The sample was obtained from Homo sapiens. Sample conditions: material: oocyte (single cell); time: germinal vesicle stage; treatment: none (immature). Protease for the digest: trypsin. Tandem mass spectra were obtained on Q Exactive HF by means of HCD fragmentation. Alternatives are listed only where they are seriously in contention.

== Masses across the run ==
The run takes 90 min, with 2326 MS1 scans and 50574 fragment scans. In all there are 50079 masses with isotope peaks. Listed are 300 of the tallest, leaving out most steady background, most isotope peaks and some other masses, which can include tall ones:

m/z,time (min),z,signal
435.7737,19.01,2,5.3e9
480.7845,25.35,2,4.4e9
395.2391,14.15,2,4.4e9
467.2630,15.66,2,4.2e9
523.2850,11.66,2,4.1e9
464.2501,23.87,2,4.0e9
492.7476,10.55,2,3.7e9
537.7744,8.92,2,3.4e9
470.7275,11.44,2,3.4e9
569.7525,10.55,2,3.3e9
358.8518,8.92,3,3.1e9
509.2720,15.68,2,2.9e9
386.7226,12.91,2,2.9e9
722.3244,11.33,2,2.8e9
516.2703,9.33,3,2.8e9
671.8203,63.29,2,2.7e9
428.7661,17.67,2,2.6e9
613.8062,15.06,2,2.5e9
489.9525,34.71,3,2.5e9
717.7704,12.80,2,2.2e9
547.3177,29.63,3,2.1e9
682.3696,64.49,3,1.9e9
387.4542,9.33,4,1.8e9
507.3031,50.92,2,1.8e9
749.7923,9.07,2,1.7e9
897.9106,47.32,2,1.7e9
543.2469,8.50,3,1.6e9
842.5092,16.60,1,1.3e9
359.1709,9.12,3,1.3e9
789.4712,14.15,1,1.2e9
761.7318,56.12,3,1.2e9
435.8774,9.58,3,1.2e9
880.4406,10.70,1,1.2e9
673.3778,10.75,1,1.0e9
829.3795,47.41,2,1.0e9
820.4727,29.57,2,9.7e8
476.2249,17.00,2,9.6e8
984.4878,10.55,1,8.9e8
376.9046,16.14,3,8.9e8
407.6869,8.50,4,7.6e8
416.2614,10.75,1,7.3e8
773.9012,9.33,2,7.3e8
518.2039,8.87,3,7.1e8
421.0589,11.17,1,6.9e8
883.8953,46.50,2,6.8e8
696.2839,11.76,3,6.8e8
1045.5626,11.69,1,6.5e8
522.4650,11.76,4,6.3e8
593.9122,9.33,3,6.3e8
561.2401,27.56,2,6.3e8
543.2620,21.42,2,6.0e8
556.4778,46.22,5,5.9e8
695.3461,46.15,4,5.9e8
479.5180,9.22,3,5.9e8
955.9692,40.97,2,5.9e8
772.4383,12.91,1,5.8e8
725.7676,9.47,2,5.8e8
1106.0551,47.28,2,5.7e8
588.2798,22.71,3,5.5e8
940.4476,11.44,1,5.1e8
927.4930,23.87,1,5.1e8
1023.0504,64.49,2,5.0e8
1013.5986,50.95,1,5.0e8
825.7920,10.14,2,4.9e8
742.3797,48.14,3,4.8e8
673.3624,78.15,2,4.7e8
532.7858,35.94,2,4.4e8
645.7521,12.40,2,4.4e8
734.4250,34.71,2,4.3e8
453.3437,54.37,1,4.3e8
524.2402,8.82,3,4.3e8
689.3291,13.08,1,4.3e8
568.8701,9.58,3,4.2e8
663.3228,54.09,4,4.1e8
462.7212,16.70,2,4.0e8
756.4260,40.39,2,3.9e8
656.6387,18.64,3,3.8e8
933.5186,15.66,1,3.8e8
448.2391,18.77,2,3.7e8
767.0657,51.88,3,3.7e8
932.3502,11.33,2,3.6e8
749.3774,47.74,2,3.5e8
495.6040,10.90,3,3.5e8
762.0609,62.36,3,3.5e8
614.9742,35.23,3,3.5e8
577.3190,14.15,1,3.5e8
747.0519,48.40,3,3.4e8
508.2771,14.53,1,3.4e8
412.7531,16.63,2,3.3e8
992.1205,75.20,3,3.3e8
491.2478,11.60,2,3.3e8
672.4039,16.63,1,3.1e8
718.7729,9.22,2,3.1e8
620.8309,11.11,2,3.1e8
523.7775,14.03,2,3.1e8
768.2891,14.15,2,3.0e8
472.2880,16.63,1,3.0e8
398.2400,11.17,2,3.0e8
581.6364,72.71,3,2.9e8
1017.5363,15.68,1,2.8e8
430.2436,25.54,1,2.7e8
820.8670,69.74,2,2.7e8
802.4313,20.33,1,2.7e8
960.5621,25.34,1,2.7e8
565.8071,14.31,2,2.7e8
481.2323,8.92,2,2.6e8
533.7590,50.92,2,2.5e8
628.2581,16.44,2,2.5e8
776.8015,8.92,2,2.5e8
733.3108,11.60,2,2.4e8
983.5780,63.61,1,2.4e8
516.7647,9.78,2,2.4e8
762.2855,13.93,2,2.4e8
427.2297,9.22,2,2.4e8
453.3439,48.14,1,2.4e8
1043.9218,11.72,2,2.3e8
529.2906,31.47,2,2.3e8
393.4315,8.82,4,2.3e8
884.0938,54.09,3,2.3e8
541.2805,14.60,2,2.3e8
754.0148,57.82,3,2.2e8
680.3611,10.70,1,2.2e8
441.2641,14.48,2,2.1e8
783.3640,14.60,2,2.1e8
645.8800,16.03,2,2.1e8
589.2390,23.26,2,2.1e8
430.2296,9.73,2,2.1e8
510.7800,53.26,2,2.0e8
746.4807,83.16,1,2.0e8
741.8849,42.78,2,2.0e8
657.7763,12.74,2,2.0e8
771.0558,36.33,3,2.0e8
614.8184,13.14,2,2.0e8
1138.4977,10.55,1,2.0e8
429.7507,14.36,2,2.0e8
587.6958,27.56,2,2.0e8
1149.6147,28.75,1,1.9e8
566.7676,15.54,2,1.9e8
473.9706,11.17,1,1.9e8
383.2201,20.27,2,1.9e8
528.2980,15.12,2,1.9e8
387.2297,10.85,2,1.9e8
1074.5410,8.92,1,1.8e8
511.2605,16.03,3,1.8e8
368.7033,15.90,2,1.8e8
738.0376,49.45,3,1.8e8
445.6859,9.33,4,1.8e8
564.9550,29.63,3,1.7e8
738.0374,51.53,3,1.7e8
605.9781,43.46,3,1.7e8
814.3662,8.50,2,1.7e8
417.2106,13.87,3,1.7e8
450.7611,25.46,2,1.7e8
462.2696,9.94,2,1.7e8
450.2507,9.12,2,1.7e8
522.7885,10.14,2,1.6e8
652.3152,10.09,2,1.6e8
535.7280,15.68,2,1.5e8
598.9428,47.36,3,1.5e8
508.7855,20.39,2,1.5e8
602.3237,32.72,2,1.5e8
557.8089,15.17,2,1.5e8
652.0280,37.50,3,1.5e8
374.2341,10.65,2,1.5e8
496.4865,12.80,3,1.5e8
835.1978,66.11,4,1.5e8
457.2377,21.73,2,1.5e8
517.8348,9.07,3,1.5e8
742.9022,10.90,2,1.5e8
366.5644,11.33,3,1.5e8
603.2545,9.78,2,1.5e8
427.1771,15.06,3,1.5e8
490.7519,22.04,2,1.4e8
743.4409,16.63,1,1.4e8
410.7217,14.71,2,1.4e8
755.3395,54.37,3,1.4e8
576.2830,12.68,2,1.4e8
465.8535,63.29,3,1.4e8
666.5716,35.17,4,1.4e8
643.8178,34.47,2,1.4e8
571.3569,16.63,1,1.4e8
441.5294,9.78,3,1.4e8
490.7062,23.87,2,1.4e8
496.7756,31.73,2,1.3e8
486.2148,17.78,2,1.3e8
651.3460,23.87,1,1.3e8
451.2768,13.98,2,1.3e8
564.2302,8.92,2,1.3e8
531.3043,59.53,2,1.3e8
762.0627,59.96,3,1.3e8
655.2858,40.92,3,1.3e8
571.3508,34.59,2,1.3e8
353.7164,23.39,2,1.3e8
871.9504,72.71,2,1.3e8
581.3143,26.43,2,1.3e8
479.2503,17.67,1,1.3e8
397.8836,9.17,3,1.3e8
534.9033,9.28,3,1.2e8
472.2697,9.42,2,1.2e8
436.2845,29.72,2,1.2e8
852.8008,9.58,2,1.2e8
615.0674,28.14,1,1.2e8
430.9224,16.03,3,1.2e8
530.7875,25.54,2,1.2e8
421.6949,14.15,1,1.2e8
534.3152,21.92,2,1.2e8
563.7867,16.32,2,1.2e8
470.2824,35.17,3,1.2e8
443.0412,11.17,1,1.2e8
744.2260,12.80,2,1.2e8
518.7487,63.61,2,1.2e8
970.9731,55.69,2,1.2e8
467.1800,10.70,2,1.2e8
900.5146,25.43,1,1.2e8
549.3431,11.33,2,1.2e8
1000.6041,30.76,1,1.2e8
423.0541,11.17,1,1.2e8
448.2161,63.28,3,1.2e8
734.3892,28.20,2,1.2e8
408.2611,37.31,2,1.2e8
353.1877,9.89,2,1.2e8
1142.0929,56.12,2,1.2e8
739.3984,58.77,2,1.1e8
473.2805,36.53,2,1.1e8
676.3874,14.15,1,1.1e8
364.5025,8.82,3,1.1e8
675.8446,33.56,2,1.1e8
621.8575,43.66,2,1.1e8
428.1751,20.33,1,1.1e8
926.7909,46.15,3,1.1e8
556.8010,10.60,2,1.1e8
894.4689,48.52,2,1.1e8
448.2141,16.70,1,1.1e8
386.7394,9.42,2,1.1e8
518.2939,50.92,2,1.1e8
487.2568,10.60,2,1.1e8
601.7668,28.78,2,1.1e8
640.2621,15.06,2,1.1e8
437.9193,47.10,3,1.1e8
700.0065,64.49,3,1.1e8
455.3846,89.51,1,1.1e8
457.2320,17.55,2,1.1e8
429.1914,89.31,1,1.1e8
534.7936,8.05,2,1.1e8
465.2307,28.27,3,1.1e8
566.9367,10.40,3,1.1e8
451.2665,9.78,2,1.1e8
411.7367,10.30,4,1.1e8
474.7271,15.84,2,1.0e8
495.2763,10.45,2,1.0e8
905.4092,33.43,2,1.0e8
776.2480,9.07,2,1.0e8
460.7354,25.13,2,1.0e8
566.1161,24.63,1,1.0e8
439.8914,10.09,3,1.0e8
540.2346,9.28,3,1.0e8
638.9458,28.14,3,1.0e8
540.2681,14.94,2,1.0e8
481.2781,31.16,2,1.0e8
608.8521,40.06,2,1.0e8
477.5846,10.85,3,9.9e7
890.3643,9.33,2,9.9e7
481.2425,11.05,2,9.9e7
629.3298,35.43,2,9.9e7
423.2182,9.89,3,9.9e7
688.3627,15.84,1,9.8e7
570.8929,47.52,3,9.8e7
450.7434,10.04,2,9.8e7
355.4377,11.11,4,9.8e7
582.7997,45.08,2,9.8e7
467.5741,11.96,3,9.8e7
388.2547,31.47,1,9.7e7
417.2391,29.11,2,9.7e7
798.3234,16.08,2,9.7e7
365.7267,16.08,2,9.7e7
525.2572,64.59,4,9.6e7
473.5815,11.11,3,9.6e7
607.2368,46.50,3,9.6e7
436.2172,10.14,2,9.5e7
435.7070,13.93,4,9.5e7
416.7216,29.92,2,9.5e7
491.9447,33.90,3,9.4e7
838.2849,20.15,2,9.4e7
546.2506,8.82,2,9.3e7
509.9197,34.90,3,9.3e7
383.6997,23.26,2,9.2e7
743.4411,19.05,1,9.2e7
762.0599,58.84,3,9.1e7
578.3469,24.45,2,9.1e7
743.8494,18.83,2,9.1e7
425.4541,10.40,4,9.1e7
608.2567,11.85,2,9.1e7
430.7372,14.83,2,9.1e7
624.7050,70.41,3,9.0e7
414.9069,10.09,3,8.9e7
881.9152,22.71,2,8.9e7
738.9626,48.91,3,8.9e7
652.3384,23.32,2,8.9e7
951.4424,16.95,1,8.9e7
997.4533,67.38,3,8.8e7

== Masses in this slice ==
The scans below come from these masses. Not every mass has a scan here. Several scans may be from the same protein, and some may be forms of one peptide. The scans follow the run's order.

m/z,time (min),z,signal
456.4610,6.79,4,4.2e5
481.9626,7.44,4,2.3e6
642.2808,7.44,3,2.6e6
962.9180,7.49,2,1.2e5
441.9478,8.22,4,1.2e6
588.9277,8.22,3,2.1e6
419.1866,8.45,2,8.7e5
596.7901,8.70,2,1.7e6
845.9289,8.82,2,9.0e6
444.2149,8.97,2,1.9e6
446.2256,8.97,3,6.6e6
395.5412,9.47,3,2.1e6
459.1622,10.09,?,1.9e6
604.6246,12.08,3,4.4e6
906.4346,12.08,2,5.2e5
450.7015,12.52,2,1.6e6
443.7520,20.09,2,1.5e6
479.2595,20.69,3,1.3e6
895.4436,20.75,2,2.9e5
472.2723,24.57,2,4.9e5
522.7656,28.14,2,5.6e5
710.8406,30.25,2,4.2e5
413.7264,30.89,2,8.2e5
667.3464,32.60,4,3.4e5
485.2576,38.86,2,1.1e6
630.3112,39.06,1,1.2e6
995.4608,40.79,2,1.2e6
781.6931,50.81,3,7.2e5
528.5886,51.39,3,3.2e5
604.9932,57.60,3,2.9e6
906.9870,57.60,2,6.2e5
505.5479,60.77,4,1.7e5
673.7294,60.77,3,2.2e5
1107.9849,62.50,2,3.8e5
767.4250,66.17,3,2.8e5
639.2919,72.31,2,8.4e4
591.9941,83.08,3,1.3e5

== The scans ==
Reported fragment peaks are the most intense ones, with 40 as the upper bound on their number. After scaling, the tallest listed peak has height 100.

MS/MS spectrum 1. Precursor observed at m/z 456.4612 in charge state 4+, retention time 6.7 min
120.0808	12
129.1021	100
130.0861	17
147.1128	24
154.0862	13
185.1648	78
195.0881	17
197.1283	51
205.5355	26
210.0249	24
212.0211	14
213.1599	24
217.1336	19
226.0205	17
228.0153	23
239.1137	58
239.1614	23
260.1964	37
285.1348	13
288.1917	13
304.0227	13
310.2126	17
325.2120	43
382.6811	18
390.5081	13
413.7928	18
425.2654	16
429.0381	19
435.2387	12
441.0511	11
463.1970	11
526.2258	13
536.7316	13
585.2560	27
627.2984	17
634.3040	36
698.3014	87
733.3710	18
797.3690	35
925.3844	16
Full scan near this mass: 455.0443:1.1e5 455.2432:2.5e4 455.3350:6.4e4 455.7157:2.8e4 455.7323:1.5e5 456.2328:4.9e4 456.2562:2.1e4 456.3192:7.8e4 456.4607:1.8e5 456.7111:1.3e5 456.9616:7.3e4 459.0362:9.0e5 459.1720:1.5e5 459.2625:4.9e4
Identified fragments: y1+ +K (147.1128), y3+ +C(cam)K (435.2387), y7+ (925.3844), y7++ (463.1970), y8++ +F (536.7316), y9++ +P (585.2560), y9+++ (390.5081), b2+ +TH (239.1137), b5+ +TGE (526.2258), y1-H2O+ (129.1021), y1-NH3+ (130.0861), imm. F (120.0808)
Candidate peptides:
- THTGEKPFSC(cam)NEC(cam)KK [0.99]
From: Zinc finger protein 840 (ZNF840P, A6NDX5)

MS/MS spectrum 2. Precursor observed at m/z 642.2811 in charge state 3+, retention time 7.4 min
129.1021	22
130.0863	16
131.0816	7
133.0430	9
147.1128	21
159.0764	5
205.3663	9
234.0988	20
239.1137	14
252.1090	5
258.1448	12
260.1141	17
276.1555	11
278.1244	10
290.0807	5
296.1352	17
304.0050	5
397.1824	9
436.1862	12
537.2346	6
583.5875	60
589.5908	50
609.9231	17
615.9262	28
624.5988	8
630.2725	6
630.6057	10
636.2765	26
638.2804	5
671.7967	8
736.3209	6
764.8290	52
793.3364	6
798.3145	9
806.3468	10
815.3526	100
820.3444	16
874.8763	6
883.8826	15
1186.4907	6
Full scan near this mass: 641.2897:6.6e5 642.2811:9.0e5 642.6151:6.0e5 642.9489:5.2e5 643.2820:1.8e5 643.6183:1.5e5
Identified fragments: y1+ +K (147.1128), y2+ +E (276.1555), y3+ +C(cam) (436.1862), y4+ +T (537.2346), y5+ +T (638.2804), y6+ +C(cam) (798.3145), y9+ +PYQ (1186.4907), y10++ +R (671.7967), y11++ +E (736.3209), y12++ +G (764.8290), y13++ +T (815.3526), y14++ +H (883.8826), y14+++ (589.5908), b2+ +GT (159.0764), b3+ +H (296.1352), b4+ +T (397.1824), y1-H2O+ (129.1021), y1-NH3+ (130.0863), y2-H2O+ (258.1448), y4-H2O++ (260.1141), y13-H2O++ (806.3468), y14-H2O++ (874.8763), b3-H2O+ (278.1244), a2+ (131.0816), parent-H2O+++ (636.2765), int. TH (239.1137), int. C(cam)E (290.0807), imm. C(cam) (133.0430)
Candidate peptides:
- GTHTGERPYQC(cam)TTC(cam)EK [0.99]
From: Zinc finger protein 840 (ZNF840P, A6NDX5)

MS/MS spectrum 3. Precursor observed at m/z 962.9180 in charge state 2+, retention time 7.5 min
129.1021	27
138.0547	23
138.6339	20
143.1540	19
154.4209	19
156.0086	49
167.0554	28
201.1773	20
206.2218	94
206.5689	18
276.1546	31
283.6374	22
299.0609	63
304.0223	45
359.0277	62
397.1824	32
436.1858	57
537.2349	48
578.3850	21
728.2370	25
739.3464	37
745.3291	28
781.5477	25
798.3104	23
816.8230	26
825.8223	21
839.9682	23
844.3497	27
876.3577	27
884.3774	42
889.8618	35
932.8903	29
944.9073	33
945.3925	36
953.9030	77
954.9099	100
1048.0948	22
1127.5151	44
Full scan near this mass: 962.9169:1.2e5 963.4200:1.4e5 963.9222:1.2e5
The same neutral mass as scan 2, at another charge and at about the same time. The peaks in common include scan 2's b4+, y2+, y3+, y4+ and y6+.
Identified fragments: y2+ +EK (276.1546), y3+ +C(cam) (436.1858), y4+ +T (537.2349), y6+ +C(cam)T (798.3104), b4+ (397.1824), b7+ +GER (739.3464), b10+ +PYQ (1127.5151), b13++ +C(cam)TT (745.3291), b15++ +C(cam)E (889.8618), y1-H2O+ (129.1021), b14-NH3++ (816.8230), parent-H2O++ (953.9030)
Candidate peptides:
- GTHTGERPYQC(cam)TTC(cam)EK [0.90]
From: Zinc finger protein 840 (ZNF840P, A6NDX5)

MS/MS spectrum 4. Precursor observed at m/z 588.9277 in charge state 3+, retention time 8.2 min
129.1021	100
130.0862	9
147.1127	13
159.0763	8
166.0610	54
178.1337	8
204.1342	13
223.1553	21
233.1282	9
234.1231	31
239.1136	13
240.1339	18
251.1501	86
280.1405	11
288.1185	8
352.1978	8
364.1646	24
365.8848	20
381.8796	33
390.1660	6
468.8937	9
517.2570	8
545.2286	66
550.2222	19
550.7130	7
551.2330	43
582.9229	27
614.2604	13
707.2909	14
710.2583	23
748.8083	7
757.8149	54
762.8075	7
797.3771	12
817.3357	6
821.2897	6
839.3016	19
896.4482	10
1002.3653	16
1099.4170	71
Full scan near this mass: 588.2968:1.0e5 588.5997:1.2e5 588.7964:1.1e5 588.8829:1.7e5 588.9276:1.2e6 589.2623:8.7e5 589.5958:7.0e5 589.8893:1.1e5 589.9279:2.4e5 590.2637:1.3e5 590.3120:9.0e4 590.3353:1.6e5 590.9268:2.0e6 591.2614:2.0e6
Identified fragments: y1+ +K (147.1127), y2+ +G (204.1342), y3+ +C(cam) (364.1646), y6+ +C(cam)GE (710.2583), y7+ +E (839.3016), y8+ +Y (1002.3653), y9+ +P (1099.4170), y10++ +K (614.2604), y12++ +GE (707.2909), y13++ +T (757.8149), y14+++ +H (551.2330), b2+ +IH (251.1501), b3+ +T (352.1978), y1-H2O+ (129.1021), y1-NH3+ (130.0862), y7-H2O+ (821.2897), y13-H2O++ (748.8083), y14-H2O++ (817.3357), a2+ (223.1553), parent-H2O+++ (582.9229), int. TG (159.0763), int. HT (239.1136), int. TGE (288.1185), int. PYE (390.1660)
Candidate peptides:
- IHTGEKPYEC(cam)GEC(cam)GK [0.99]
From: Zinc finger protein 840 (ZNF840P, A6NDX5) (or a close relative)

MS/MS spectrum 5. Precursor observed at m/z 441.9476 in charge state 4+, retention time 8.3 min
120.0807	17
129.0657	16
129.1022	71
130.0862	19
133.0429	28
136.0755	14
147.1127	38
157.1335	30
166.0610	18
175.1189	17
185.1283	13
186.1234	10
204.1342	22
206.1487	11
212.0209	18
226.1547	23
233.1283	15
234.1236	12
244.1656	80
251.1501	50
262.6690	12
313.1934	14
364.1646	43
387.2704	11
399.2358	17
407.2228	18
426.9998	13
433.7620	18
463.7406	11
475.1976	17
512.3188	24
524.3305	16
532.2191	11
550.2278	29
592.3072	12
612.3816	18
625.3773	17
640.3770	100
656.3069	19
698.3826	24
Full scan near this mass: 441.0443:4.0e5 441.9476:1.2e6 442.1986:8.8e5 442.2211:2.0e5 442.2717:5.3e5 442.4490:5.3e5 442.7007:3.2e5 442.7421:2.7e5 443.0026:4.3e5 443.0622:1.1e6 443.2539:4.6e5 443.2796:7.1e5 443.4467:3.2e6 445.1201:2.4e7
The same neutral mass as scan 4, at another charge and at about the same time. The peaks in common include scan 4's b2+, y1+, y2+ and y3+.
Identified fragments: y1+ +K (147.1127), y2+ +G (204.1342), y3+ +C(cam) (364.1646), y5+ +GE (550.2278), b2+ +IH (251.1501), b8++ (463.7406), y1-H2O+ (129.1022), y1-NH3+ (130.0862), y2-H2O+ (186.1234), y4-H2O+ (475.1976), y5-H2O+ (532.2191), imm. C(cam) (133.0429), imm. Y (136.0755)
Candidate peptides:
- IHTGEKPYEC(cam)GEC(cam)GK [0.90]
From: Zinc finger protein 840 (ZNF840P, A6NDX5) (or a close relative)

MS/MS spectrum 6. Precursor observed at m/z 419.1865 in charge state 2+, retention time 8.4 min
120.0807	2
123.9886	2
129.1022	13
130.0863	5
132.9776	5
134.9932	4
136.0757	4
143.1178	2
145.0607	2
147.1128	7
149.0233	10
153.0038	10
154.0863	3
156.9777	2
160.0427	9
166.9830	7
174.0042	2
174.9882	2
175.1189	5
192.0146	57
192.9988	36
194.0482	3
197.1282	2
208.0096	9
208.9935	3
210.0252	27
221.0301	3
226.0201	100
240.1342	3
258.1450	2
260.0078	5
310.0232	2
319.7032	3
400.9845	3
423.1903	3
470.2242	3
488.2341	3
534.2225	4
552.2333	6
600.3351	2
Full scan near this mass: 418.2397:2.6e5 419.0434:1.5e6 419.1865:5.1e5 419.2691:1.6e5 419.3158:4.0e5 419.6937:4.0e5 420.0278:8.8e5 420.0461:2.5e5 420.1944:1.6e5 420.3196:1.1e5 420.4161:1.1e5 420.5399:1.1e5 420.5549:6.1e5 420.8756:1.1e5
Identified fragments: y1+ +K (147.1128), y3+ +M(ox)E (423.1903), y4+ +E (552.2333), y1-H2O+ (129.1022), y1-NH3+ (130.0863), y4-CH4SO+ (488.2341), y4-H2O+ (534.2225), a2+ (145.0607), a3+ (258.1450)
Candidate peptides:
- DGLEM(ox)EK [0.90]
From: Translationally-controlled tumor protein (TPT1, P13693)

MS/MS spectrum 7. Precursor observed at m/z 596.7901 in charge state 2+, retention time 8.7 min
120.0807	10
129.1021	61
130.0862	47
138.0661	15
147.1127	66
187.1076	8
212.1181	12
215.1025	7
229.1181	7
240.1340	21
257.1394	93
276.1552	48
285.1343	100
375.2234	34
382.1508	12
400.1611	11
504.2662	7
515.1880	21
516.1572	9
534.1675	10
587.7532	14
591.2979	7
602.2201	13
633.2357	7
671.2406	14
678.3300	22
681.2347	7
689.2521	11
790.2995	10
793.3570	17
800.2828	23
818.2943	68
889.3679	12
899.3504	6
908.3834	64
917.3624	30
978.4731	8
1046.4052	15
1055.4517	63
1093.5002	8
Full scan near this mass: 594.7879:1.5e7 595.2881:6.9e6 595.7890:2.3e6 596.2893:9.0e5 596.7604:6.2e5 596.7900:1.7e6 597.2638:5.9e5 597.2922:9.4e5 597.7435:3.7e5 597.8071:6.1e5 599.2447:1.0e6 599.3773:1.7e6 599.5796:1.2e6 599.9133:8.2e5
Identified fragments: y1+ +K (147.1127), y2+ +E (276.1552), y3+ +V (375.2234), y9+ (978.4731), y10+ +D (1093.5002), b2+ +VD (215.1025), y1-H2O+ (129.1021), y1-NH3+ (130.0862), a2+ (187.1076)
Candidate peptides:
- VDGDTQTTVEK [0.99]
From: Podoplanin (PDPN, Q86YL7)
Probable co-eluting peptide: HFDDSSEVEK/2 at m/z 596.76, with b2+ (285.1343), b3+ (400.1611), y4+ (504.2662), b4+ (515.1880), y5+ (591.2979), b5+ (602.2201), y6+ (678.3300), b6+ (689.2521), y7+ (793.3570), b7+ (818.2943), y8+ (908.3834), b8+ (917.3624), b9+ (1046.4052), y9+ (1055.4517)

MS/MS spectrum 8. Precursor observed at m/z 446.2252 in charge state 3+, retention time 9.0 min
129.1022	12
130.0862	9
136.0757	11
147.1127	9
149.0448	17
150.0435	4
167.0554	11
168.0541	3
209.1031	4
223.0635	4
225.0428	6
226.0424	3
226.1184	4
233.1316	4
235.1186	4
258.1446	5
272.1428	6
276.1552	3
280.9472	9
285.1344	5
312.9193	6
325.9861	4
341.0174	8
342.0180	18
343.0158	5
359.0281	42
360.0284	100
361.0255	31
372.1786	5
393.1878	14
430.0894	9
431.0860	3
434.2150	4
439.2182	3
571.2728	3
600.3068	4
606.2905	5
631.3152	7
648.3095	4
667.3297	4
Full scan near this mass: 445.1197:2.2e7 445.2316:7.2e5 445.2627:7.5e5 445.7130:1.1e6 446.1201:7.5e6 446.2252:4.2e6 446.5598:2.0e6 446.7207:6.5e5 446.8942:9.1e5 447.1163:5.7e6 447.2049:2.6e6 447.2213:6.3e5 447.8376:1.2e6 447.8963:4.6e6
Identified fragments: y1+ +K (147.1127), y2+ +E (276.1552), y3+ +Y (439.2182), y5+ +DI (667.3297), y10++ (600.3068), b2+ +HP (235.1186), b4+ +QA (434.2150), b5+ +H (571.2728), b7++ +VD (393.1878), y1-H2O+ (129.1022), y1-NH3+ (130.0862), y2-H2O+ (258.1446), imm. Y (136.0757)
Candidate peptides:
- HPQAHVDIYEK [0.99]
From: NADPH:adrenodoxin oxidoreductase, mitochondrial (FDXR, P22570)

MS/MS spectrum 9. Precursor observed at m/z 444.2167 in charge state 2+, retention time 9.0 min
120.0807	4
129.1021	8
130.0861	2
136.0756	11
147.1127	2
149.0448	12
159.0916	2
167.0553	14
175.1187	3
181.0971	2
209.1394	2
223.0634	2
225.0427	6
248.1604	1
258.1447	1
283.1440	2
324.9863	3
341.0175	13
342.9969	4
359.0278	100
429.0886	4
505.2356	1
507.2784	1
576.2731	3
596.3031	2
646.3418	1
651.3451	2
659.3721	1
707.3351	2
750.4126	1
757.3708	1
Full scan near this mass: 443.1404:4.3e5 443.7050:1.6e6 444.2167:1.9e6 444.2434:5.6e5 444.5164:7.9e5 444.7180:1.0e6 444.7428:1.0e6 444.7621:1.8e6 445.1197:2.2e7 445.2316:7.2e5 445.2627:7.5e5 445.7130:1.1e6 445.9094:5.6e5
Identified fragments: y1+ +K (147.1127), y2+ +T (248.1604), y5+ +SNF (596.3031), y1-H2O+ (129.1021), y1-NH3+ (130.0861), y6-NH3+ (707.3351), imm. F (120.0807), imm. Y (136.0756)
Candidate peptides:
- YQSNFTK [0.90]
From: Zinc finger protein 840 (ZNF840P, A6NDX5)

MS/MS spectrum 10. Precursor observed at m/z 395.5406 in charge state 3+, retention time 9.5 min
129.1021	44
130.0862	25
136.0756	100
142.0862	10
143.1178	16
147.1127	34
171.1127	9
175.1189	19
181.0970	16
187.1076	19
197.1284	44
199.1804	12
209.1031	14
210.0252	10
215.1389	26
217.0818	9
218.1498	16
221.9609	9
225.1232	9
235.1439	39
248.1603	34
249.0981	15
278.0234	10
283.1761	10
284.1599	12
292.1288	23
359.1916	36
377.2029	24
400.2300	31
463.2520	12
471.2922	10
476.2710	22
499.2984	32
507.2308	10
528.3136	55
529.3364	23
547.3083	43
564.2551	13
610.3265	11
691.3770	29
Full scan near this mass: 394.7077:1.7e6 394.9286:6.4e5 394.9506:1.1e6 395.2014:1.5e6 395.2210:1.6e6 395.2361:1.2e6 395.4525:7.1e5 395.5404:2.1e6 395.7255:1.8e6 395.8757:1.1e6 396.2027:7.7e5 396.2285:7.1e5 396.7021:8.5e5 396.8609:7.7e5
Identified fragments: y1+ +K (147.1127), y5+ (529.3364), b2+ +AH (209.1031), y1-H2O+ (129.1021), y1-NH3+ (130.0862), b6-H2O+ (507.2308)
Candidate peptides:
- AHAGSTMPSVVK [0.90]
From: von Willebrand factor A domain-containing protein 5A (VWA5A, O00534)

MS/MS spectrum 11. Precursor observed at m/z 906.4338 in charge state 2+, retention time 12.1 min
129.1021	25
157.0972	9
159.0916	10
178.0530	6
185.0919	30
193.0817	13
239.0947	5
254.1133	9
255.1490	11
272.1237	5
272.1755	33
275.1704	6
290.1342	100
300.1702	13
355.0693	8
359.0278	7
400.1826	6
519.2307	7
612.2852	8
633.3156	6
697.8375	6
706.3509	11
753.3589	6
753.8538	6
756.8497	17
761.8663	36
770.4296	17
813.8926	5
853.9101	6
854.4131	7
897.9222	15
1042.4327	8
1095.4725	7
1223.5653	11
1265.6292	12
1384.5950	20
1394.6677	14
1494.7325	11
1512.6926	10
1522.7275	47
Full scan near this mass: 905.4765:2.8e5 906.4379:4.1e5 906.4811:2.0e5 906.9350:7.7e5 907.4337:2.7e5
Identified fragments: y2+ +SS (193.0817), y3+ +P (290.1342), y10+ (1042.4327), y13+ +GER (1384.5950), y14+ +K (1512.6926), y14++ (756.8497), b2+ +WL (300.1702), b6+ (770.4296), b11+ (1265.6292), b11++ (633.3156), b12+ +E (1394.6677), b12++ (697.8375), b13+ +Q (1522.7275), b13++ (761.8663), b15++ +PS (853.9101), y3-H2O+ (272.1237), y4-H2O+ (400.1826), b13-NH3++ (753.3589), a2+ (272.1755), a13+ (1494.7325), parent-NH3++ (897.9222), int. PS-CO (157.0972), int. PS (185.0919), imm. W (159.0916), b13-NH3++ iso1 (753.8538), b15++ iso1 (854.4131)
Candidate peptides:
- WLKGERPGPEDEQPSS [0.99]
From: ATPase family AAA domain-containing protein 3C (ATAD3C, Q5T2N8)

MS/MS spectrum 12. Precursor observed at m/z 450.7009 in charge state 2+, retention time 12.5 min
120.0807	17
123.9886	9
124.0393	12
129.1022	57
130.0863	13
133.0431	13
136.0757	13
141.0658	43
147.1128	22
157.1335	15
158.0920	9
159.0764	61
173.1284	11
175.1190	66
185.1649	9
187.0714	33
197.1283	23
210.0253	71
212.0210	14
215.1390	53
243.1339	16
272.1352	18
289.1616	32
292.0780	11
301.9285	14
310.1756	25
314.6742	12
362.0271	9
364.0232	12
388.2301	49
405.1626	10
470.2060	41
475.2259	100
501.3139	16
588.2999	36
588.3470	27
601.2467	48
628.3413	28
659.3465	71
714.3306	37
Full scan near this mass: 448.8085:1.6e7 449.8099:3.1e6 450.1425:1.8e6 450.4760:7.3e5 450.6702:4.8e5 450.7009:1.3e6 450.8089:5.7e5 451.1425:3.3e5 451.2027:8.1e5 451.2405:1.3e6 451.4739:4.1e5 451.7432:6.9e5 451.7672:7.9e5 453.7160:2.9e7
Identified fragments: y1+ +K (147.1128), y2+ +Y (310.1756), y3+ +C(cam) (470.2060), y4+ +M (601.2467), y5+ +L (714.3306), b2+ +GE (187.0714), y1-H2O+ (129.1022), y1-NH3+ (130.0863), a2+ (159.0764), int. LMC(cam) (405.1626), imm. C(cam) (133.0431), imm. Y (136.0757)
Candidate peptides:
- GELMC(cam)YK [0.99]
From: von Willebrand factor A domain-containing protein 5A (VWA5A, O00534)

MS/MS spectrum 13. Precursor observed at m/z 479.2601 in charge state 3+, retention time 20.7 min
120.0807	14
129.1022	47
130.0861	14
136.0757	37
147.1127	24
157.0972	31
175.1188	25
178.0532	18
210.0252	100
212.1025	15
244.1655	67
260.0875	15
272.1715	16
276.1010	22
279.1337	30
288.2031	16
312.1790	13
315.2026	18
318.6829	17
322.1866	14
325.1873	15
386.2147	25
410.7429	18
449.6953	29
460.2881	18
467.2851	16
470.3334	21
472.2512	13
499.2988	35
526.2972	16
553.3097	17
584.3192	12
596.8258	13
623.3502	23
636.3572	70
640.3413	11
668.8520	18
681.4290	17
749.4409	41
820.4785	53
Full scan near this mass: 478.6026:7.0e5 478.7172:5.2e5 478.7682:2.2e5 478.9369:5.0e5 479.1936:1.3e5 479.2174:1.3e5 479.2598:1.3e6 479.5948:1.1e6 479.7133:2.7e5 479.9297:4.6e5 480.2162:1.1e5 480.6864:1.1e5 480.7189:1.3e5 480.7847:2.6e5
Identified fragments: y1+ +R (175.1188), y2+ +P (272.1715), y3+ +N (386.2147), y4+ +I (499.2988), y5+ +H (636.3572), y5++ (318.6829), y6+ +L (749.4409), y7+ +A (820.4785), y7++ (410.7429), y8++ +I (467.2851), y10++ +GD (553.3097), y11++ +S (596.8258), y12++ +S (640.3413), y13++ +G (668.8520), b2+ +VG (157.0972), a2+ (129.1022), int. NP (212.1025), int. SGD (260.0875), int. ALH (322.1866), int. INP (325.1873)
Candidate peptides:
- VGSSGDIALHINPR [0.99]
From: Galectin-4 (LGALS4, P56470)
Probable co-eluting peptide: VAIHYINPPNPAK/3 at m/z 478.60, with y1+ (147.1127), y3+ (315.2026), y5+ (526.2972), b5+ (584.3192), y6+ (623.3502)

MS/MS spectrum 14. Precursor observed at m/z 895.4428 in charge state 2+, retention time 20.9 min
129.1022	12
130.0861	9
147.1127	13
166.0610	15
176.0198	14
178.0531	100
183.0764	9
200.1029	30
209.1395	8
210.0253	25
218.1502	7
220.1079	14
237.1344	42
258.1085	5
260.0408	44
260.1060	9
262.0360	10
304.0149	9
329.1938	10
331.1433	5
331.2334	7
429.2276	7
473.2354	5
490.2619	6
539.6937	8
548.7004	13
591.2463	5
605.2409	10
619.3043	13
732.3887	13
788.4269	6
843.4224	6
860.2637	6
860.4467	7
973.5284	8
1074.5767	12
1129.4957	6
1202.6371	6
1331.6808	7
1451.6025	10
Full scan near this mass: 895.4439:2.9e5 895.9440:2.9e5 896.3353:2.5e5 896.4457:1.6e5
Identified fragments: y1+ +K (147.1127), y4+ +QQS (490.2619), y5+ +E (619.3043), y6+ +L (732.3887), y7+ +Q (860.4467), y8+ +L (973.5284), y9+ +T (1074.5767), y10+ +Q (1202.6371), y11+ +E (1331.6808), b2+ +AQ (200.1029), b3+ +M (331.1433), y1-H2O+ (129.1022), y1-NH3+ (130.0861), y4-NH3+ (473.2354), y7-NH3+ (843.4224), b2-NH3+ (183.0764)
Candidate peptides:
- AQMQEQTLQLEQQSK [0.99]
From: ATPase family AAA domain-containing protein 3C (ATAD3C, Q5T2N8) (or a close relative)

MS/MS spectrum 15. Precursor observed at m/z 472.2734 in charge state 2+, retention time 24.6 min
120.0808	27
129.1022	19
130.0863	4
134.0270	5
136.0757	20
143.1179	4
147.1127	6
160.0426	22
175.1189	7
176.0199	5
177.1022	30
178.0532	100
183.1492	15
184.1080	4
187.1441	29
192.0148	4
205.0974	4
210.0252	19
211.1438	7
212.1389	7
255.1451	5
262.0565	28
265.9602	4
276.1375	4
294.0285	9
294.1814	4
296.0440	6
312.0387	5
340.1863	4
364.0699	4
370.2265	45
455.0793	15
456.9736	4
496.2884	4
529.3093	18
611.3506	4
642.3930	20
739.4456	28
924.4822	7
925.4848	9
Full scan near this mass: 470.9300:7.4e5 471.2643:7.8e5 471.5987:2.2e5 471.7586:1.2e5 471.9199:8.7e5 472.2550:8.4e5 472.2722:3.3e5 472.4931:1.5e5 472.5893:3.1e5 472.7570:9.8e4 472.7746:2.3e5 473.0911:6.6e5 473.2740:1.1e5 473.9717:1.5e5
Identified fragments: y1+ +R (175.1189), y5+ (611.3506), y6+ +K (739.4456), y6++ (370.2265), b2+ +FG (205.0974), y2-NH3+ (255.1451), y4-H2O+ (496.2884), a2+ (177.1022), int. PEL (340.1863), imm. F (120.0808)
Candidate peptides:
- FGKPELPR [0.90]
From: Cyclin-G-associated kinase (GAK, O14976)

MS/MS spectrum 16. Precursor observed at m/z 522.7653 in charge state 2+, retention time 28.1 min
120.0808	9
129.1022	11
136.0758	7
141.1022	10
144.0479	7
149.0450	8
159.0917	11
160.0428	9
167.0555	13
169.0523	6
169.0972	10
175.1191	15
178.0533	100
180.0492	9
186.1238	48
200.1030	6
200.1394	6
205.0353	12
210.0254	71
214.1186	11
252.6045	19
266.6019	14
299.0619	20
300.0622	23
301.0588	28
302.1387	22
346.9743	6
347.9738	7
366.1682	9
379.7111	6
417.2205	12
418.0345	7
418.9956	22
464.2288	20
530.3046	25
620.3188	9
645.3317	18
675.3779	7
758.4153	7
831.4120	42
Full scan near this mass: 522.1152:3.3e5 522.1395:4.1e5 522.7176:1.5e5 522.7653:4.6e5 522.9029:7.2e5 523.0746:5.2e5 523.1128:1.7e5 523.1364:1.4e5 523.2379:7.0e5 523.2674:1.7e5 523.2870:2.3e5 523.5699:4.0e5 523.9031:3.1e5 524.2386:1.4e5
Identified fragments: y1+ +R (175.1191), y4+ +GGQ (417.2205), y5+ +I (530.3046), y6+ +D (645.3317), y7+ +W (831.4120), b2+ +NV (214.1186), a2+ (186.1238), imm. W (159.0917)
Candidate peptides:
- NVWDIGGQR [0.99]
From: ADP-ribosylation factor-like protein 3 (ARL3, P36405)

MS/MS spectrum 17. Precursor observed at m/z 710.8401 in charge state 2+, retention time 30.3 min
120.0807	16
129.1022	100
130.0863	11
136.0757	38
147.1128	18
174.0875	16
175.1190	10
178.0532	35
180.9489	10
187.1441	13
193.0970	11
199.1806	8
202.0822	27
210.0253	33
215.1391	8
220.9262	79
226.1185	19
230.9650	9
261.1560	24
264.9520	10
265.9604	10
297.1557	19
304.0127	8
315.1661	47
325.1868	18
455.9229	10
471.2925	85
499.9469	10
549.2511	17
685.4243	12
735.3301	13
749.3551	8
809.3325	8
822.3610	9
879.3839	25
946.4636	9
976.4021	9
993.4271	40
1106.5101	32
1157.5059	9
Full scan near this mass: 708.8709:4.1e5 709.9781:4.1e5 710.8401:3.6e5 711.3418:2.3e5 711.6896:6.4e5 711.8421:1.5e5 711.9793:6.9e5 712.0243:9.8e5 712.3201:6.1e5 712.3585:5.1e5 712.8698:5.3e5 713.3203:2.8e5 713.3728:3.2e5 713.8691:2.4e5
Identified fragments: y1+ +K (147.1128), y5+ (549.2511), y6+ +W (735.3301), y7+ +S (822.3610), y8+ +G (879.3839), y9+ +N (993.4271), y10+ +L (1106.5101), b2+ +NS (202.0822), b3+ +L (315.1661), y1-H2O+ (129.1022), y1-NH3+ (130.0863), y9-NH3+ (976.4021), b3-H2O+ (297.1557), a2+ (174.0875)
Candidate peptides:
- NSLLNGSWGSEEK [0.99]
From: Galectin-4 (LGALS4, P56470)

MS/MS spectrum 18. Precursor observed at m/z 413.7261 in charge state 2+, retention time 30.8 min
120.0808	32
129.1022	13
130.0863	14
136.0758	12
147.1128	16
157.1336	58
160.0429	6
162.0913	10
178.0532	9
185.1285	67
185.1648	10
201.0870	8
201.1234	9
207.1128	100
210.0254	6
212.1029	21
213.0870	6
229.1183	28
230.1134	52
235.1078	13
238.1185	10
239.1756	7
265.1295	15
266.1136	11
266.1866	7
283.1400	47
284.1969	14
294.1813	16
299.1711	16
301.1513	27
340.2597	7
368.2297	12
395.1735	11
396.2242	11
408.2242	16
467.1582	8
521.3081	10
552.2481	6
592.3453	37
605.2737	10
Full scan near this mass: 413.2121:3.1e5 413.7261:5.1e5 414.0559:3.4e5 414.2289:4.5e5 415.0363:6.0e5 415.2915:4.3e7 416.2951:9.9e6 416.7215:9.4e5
Identified fragments: y1+ +K (147.1128), y2+ +F (294.1813), y3+ +N (408.2242), y4+ +I (521.3081), y5+ +A (592.3453), b2+ +SF (235.1078), y1-H2O+ (129.1022), y1-NH3+ (130.0863), a2+ (207.1128), int. AIN (299.1711), imm. F (120.0808)
Candidate peptides:
- SFAINFK [0.99]
From: Galectin-4 (LGALS4, P56470)

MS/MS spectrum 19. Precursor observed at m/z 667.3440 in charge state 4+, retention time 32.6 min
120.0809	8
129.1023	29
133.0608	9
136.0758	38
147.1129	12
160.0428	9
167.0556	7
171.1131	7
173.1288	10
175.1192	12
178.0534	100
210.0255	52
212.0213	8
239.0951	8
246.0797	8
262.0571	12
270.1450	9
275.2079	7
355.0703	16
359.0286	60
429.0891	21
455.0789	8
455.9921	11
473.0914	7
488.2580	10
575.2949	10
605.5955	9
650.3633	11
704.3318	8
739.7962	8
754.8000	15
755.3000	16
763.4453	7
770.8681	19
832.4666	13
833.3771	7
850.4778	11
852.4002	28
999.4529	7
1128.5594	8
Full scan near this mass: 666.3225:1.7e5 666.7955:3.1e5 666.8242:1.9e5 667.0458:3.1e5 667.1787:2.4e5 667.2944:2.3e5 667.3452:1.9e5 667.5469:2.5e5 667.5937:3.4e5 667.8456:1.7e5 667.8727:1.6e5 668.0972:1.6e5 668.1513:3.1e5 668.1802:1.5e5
Identified fragments: y1+ +K (147.1129), y2+ +K (275.2079), y9+ (1128.5594), y13++ (770.8681), y14++ +Y (852.4002), b6+ (650.3633), b7+ +L (763.4453), b8+ +S (850.4778), y1-H2O+ (129.1023), b8-H2O+ (832.4666), imm. F (120.0809), imm. Y (136.0758)
Candidate peptides:
- LLHQTGLSLYSTSHGFYEEEVKK [0.90]
From: Ethylmalonyl-CoA decarboxylase (ECHDC1, Q9NTX5)

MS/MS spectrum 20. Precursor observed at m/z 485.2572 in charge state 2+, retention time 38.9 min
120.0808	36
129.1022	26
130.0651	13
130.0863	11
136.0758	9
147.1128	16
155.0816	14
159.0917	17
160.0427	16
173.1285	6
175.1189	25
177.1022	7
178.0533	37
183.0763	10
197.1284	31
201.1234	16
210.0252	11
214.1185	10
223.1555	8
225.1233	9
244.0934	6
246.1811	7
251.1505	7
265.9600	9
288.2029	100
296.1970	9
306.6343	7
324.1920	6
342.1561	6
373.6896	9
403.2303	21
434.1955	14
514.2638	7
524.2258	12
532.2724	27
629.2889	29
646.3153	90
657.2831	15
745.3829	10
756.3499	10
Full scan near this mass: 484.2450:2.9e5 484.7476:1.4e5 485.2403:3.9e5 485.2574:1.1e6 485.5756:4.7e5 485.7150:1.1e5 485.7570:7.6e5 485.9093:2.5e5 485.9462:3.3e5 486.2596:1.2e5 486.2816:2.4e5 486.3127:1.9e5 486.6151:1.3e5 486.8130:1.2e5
Identified fragments: y1+ +R (175.1189), y2+ +L (288.2029), y3+ +D (403.2303), y4+ +E (532.2724), y5+ +N (646.3153), y6+ +V (745.3829), b2+ +(pyro)-QL (225.1233), b3+ +V (324.1920), y4-H2O+ (514.2638), y5-NH3+ (629.2889), a2+ (197.1284), a3+ (296.1970), int. VN (214.1185), int. NE (244.0934)
Candidate peptides:
- (pyro)-QLVNEDLR [0.90]
From: ATPase family AAA domain-containing protein 3C (ATAD3C, Q5T2N8)

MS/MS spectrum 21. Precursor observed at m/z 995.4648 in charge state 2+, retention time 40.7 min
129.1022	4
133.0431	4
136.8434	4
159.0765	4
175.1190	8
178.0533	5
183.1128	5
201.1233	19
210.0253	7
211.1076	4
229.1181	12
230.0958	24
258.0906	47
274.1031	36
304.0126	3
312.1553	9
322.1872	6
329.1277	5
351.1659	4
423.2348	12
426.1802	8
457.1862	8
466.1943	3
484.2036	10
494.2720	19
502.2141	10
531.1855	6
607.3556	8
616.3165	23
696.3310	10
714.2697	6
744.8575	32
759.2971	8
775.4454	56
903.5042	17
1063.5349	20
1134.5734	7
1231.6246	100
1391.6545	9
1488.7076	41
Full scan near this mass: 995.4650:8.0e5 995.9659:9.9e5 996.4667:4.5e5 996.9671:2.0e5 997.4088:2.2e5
Identified fragments: y1+ +R (175.1190), y2+ +F (322.1872), y3+ +T (423.2348), y4+ +A (494.2720), y5+ +L (607.3556), y7+ +PA (775.4454), y8+ +Q (903.5042), y9+ +C(cam) (1063.5349), y10+ +A (1134.5734), y11+ +P (1231.6246), y11++ (616.3165), y12+ +C(cam) (1391.6545), y12++ (696.3310), y13+ +P (1488.7076), y13++ (744.8575), b2+ +EV (229.1181), b5+ +TGD (502.2141), b7+ +PC(cam) (759.2971), b2-H2O+ (211.1076), b3-H2O+ (312.1553), b5-H2O+ (484.2036), a2+ (201.1233), int. TG (159.0765), int. PC(cam)-CO (230.0958), int. PC(cam) (258.0906), int. TGD (274.1031), int. C(cam)PA (329.1277), int. PC(cam)PA (426.1802), int. PAC(cam)Q (457.1862), int. PC(cam)PAC(cam)Q (714.2697), imm. C(cam) (133.0431)
Candidate peptides:
- EVTGDPC(cam)PAC(cam)QPALATFR [0.99]
From: Zinc finger protein 840 (ZNF840P, A6NDX5)

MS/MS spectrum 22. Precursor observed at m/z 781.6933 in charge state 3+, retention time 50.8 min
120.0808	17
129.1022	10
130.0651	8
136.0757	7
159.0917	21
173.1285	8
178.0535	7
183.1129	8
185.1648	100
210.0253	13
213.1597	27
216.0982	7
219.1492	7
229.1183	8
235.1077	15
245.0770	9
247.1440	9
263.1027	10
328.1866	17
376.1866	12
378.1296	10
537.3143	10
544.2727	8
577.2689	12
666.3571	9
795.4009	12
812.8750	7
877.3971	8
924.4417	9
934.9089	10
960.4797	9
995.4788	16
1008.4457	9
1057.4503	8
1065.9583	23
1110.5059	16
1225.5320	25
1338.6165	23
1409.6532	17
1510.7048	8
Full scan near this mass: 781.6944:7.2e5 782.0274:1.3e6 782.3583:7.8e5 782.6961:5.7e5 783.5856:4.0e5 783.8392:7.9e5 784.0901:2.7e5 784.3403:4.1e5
Identified fragments: y4+ (537.3143), y5+ +E (666.3571), y6+ +E (795.4009), y7+ +E (924.4417), y8+ +A (995.4788), y9+ +D (1110.5059), y10+ +D (1225.5320), y11+ +L (1338.6165), y12+ +A (1409.6532), y13+ +T (1510.7048), y14++ +N (812.8750), y15++ +E (877.3971), y16++ +D (934.9089), y17++ +F (1008.4457), y18++ +D (1065.9583), b2+ +VI (213.1597), b3+ +D (328.1866), y1-H2O+ (129.1022), y18-NH3++ (1057.4503), a2+ (185.1648), int. NT (216.0982), int. ID (229.1183), int. SF (235.1077), int. DE (245.0770), int. DF (263.1027), int. IDF (376.1866), int. DFD (378.1296), imm. F (120.0808)
Candidate peptides:
- VIDFDENTALDDAEEESFRK [0.99]
From: Reticulocalbin-2 (RCN2, Q14257)

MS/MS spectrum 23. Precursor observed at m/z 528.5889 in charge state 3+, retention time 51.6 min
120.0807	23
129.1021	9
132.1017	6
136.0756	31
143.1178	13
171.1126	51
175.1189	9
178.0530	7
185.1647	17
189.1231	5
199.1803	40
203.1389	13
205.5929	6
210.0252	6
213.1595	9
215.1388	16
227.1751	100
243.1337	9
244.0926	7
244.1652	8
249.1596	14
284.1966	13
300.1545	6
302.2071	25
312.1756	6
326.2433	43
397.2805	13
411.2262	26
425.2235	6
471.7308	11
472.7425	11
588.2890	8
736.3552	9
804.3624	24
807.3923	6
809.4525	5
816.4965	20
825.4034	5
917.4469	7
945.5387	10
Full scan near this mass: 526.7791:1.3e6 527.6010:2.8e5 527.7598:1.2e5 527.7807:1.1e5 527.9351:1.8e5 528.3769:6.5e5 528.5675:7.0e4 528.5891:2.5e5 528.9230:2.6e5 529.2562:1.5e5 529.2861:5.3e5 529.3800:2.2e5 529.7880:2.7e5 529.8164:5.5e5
Identified fragments: y1+ +R (175.1189), y2+ +H (312.1756), y4+ +FE (588.2890), y6+ +SE (804.3624), y7+ +I (917.4469), a2+ (249.1596), imm. F (120.0807), imm. Y (136.0756)
Candidate peptides:
- LYENFISEFEHR [0.90]
From: 26S proteasome non-ATPase regulatory subunit 13 (PSMD13, Q9UNM6)

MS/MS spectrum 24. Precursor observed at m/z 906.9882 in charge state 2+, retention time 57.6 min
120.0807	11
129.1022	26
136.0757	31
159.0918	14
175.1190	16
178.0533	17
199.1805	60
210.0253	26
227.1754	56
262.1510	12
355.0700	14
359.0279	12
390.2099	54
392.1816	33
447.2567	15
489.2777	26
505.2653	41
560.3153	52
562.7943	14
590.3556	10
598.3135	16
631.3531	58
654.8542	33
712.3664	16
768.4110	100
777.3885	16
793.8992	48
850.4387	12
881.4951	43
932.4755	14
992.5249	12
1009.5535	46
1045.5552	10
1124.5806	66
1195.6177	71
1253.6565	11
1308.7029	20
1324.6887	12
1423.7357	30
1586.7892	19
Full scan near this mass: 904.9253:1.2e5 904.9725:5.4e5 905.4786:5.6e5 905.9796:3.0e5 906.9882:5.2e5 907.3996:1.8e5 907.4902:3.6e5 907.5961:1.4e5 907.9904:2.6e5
Identified fragments: y1+ +R (175.1190), y2+ +S (262.1510), y4+ +GA (390.2099), y5+ +V (489.2777), y6+ +A (560.3153), y7+ +A (631.3531), y8+ +H (768.4110), y9+ +L (881.4951), y10+ +Q (1009.5535), y11+ +D (1124.5806), y11++ (562.7943), y12+ +A (1195.6177), y12++ (598.3135), y13+ +L (1308.7029), y13++ (654.8542), y14++ +D (712.3664), y15+ +Y (1586.7892), y15++ (793.8992), y16++ +L (850.4387), b2+ +LL (227.1754), b4+ +YD (505.2653), b8+ (932.4755), b9+ +L (1045.5552), b11+ +HA (1253.6565), b12+ +A (1324.6887), y10-NH3+ (992.5249), a2+ (199.1805), int. LYD (392.1816), imm. Y (136.0757)
Candidate peptides:
- LLYDLADQLHAAVGASR [0.99]
From: Electron transfer flavoprotein subunit alpha, mitochondrial (ETFA, P13804)

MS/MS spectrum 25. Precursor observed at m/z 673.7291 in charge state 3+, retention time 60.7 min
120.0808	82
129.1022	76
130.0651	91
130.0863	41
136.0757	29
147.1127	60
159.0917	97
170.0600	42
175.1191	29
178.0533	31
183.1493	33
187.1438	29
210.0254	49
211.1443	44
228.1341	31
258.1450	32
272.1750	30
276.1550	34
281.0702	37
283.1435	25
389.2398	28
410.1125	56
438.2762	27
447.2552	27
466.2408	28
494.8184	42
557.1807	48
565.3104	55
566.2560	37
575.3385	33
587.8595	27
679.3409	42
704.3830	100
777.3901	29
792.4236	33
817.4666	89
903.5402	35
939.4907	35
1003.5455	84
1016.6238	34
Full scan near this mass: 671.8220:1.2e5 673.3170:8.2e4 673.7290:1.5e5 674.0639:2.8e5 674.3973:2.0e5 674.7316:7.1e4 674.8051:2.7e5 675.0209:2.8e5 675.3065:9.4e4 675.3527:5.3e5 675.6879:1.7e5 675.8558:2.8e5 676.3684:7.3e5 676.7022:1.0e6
Identified fragments: y1+ +K (147.1127), y2+ +E (276.1550), y3+ +I (389.2398), y5+ +SV (575.3385), y6+ +E (704.3830), y7+ +I (817.4666), y8+ +W (1003.5455), b2+ +LN (228.1341), b4+ +TH (466.2408), b5+ +V (565.3104), b8+ +KPL (903.5402), b9+ +I (1016.6238), y1-H2O+ (129.1022), y1-NH3+ (130.0863), y2-H2O+ (258.1450), int. PL-CO (183.1493), int. PL (211.1443), imm. W (159.0917)
Candidate peptides:
- LNTHVKPLIWIESVIEK [0.99]
From: AP-1 complex subunit mu-1 (AP1M1, Q9BXS5)

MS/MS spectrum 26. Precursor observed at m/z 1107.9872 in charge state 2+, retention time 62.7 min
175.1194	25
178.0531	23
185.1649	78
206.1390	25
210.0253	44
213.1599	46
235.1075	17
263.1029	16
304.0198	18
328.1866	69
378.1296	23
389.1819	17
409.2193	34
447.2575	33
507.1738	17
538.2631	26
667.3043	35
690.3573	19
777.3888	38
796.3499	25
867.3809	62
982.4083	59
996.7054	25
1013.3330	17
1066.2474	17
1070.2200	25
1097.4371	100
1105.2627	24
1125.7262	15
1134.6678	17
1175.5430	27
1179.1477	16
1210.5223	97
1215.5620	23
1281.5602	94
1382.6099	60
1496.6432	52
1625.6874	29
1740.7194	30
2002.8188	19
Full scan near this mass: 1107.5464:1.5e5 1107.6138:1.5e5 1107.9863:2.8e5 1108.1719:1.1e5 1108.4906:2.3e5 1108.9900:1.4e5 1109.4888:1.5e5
Compared with scan 22, this peptide measures about 128.10 Da lighter. The peaks in common include that scan's b2+ and b3+. Moved by the same mass: that scan's y4+ to 409.2193 (y3+ here), y5+ to 538.2631 (y4+ here), y6+ to 667.3043 (y5+ here), y7+ to 796.3499 (y6+ here), y8+ to 867.3809 (y7+ here).
Identified fragments: y1+ +R (175.1194), y3+ +SF (409.2193), y4+ +E (538.2631), y5+ +E (667.3043), y6+ +E (796.3499), y7+ +A (867.3809), y8+ +D (982.4083), y9+ +D (1097.4371), y10+ +L (1210.5223), y11+ +A (1281.5602), y12+ +T (1382.6099), y13+ +N (1496.6432), y14+ +E (1625.6874), y15+ +D (1740.7194), y17+ +DF (2002.8188), b2+ +VI (213.1599), b3+ +D (328.1866), b11-H2O+ (1215.5620), a2+ (185.1649), int. SF (235.1075), int. DF (263.1029), int. DFD (378.1296), int. DFDE (507.1738)
Candidate peptides:
- VIDFDENTALDDAEEESFR [0.99]
From: Reticulocalbin-2 (RCN2, Q14257)

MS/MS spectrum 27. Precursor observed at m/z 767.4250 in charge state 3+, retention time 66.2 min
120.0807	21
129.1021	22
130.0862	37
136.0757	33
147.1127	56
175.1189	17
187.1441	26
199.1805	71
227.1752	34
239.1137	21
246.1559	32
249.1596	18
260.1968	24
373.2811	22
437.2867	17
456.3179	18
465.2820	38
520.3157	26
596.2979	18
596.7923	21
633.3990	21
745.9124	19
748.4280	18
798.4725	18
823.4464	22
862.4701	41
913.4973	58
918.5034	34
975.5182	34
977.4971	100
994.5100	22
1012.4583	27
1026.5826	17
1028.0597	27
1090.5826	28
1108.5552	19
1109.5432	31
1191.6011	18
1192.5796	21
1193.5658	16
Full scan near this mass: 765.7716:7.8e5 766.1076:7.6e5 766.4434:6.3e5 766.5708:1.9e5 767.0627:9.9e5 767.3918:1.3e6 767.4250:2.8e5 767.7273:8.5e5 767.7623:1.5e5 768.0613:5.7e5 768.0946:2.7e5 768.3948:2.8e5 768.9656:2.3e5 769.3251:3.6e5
Identified fragments: y1+ +K (147.1127), y2+ +I (260.1968), y3+ +L (373.2811), y3++ (187.1441), b6+ (798.4725), y1-H2O+ (129.1021), y1-NH3+ (130.0862), b2-NH3++ (120.0807)
Candidate peptides:
- VRIRSWMDTIANINQELIK [0.35]
- anything else [0.65]

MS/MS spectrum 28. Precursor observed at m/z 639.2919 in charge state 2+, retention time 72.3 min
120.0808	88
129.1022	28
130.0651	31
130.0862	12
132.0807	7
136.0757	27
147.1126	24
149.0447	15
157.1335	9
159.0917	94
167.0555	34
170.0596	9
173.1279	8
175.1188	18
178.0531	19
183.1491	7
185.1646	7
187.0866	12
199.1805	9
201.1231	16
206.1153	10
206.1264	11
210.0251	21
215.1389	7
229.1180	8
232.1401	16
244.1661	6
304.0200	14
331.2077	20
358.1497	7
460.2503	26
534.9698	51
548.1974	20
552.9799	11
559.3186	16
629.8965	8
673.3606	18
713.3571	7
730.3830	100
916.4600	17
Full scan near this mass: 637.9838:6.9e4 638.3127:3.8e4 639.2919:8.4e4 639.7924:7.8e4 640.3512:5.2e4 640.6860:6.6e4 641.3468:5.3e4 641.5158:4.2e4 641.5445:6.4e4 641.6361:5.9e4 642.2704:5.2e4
Identified fragments: y1+ +R (175.1188), y2+ +G (232.1401), y3+ +V (331.2077), y4+ +E (460.2503), y5+ +V (559.3186), y6+ +N (673.3606), y7+ +G (730.3830), y8+ +W (916.4600), b4+ (548.1974), y7-NH3+ (713.3571), int. VE-CO (201.1231), int. VE (229.1180), int. WGN (358.1497), imm. F (120.0808), imm. W (159.0917)
Candidate peptides:
- C(pyrocam)AFWGNVEVGR [0.70]
- anything else [0.30]
From: NADPH:adrenodoxin oxidoreductase, mitochondrial (FDXR, P22570), if the peptide is right

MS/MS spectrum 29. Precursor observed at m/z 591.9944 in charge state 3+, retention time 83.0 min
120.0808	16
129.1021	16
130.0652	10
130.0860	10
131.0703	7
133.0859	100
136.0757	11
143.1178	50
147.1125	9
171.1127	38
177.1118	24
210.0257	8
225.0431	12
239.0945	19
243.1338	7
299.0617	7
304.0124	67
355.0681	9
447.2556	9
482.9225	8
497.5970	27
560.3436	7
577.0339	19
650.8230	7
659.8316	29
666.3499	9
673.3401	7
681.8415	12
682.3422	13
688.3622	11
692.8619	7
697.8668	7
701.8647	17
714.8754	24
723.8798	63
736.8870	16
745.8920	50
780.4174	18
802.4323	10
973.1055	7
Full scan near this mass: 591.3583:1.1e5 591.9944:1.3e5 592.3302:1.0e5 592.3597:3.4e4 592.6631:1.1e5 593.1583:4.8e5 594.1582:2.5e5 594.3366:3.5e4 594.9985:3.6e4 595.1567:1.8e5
Identified fragments: y1+ +K (147.1125), y4+ +ATQ (447.2556), y5+ +L (560.3436), y13++ (745.8920), y13+++ (497.5970), y14++ +L (802.4323), b2+ +GL (171.1127), y1-H2O+ (129.1021), y1-NH3+ (130.0860), y12-H2O++ (688.3622), y13-H2O++ (736.8870), a2+ (143.1178)
Candidate peptides:
- GLLPEELTPLILATQK, carrying a calcium ion in place of two protons (+37.947 Da) at an undetermined site [0.40]
- anything else [0.60]
From: Electron transfer flavoprotein subunit alpha, mitochondrial (ETFA, P13804), if the peptide is right

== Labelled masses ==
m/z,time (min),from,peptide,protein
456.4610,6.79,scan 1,THTGEKPFSC(cam)NEC(cam)KK,ZNF840P
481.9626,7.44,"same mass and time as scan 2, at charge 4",GTHTGERPYQC(cam)TTC(cam)EK,ZNF840P
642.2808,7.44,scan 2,GTHTGERPYQC(cam)TTC(cam)EK,ZNF840P
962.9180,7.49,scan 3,GTHTGERPYQC(cam)TTC(cam)EK,ZNF840P
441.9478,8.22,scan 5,IHTGEKPYEC(cam)GEC(cam)GK,ZNF840P (or a close relative)
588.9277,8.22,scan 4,IHTGEKPYEC(cam)GEC(cam)GK,ZNF840P (or a close relative)
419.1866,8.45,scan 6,DGLEM(ox)EK,TPT1
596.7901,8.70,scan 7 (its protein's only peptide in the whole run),VDGDTQTTVEK,PDPN (rests on one peptide)
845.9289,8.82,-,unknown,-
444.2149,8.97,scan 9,YQSNFTK,ZNF840P
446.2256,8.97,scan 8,HPQAHVDIYEK,FDXR
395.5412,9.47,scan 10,AHAGSTMPSVVK,VWA5A
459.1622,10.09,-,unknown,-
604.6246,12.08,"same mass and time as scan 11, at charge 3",WLKGERPGPEDEQPSS,ATAD3C
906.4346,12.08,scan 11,WLKGERPGPEDEQPSS,ATAD3C
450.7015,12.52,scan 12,GELMC(cam)YK,VWA5A
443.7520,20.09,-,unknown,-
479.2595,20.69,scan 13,VGSSGDIALHINPR,LGALS4
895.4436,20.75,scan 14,AQMQEQTLQLEQQSK,ATAD3C (or a close relative)
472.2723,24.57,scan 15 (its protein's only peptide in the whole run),FGKPELPR,GAK (rests on one peptide)
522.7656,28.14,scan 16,NVWDIGGQR,ARL3
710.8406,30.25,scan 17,NSLLNGSWGSEEK,LGALS4
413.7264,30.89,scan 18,SFAINFK,LGALS4
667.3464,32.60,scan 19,LLHQTGLSLYSTSHGFYEEEVKK,ECHDC1
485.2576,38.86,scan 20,(pyro)-QLVNEDLR,ATAD3C
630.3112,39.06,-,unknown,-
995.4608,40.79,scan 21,EVTGDPC(cam)PAC(cam)QPALATFR,ZNF840P
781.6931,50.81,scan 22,VIDFDENTALDDAEEESFRK,RCN2
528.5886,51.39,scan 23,LYENFISEFEHR,PSMD13
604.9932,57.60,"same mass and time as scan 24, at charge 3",LLYDLADQLHAAVGASR,ETFA
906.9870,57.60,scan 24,LLYDLADQLHAAVGASR,ETFA
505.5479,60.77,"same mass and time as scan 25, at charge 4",LNTHVKPLIWIESVIEK,AP1M1
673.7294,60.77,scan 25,LNTHVKPLIWIESVIEK,AP1M1
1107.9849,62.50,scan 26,VIDFDENTALDDAEEESFR,RCN2
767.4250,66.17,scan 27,VRIRSWMDTIANINQELIK (only a guess),-
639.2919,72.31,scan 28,C(pyrocam)AFWGNVEVGR (uncertain),"FDXR, if the peptide is right"
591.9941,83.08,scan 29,GLLPEELTPLILATQK + a calcium ion in place of two protons (+37.947 Da) (site open) (only a guess),"ETFA, if the peptide is right"

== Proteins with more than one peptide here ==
- Scans 1, 2, 3, 4, 5, 9 and 21: 5 peptides of Zinc finger protein 840 (ZNF840P, A6NDX5). These scans cover residues 106-123, 354-368, 409-424, 466-480 and 616-622 of its 716 residues. 1 of the peptides could also come from a close relative.
- Scans 10 and 12: 2 peptides of von Willebrand factor A domain-containing protein 5A (VWA5A, O00534). These scans cover residues 645-651 and 758-769 of its 786 residues.
- Scans 11, 14 and 20: 3 peptides of ATPase family AAA domain-containing protein 3C (ATAD3C, Q5T2N8). These scans cover residues 9-23, 26-33 and 396-411 of its 411 residues. 1 of the peptides could also come from a close relative.
- Scans 13, 17 and 18: 3 peptides of Galectin-4 (LGALS4, P56470). These scans cover residues 220-240 and 249-261 of its 323 residues.
- Scans 22 and 26: 2 peptides of Reticulocalbin-2 (RCN2, Q14257). These scans cover residues 130-149 of its 317 residues.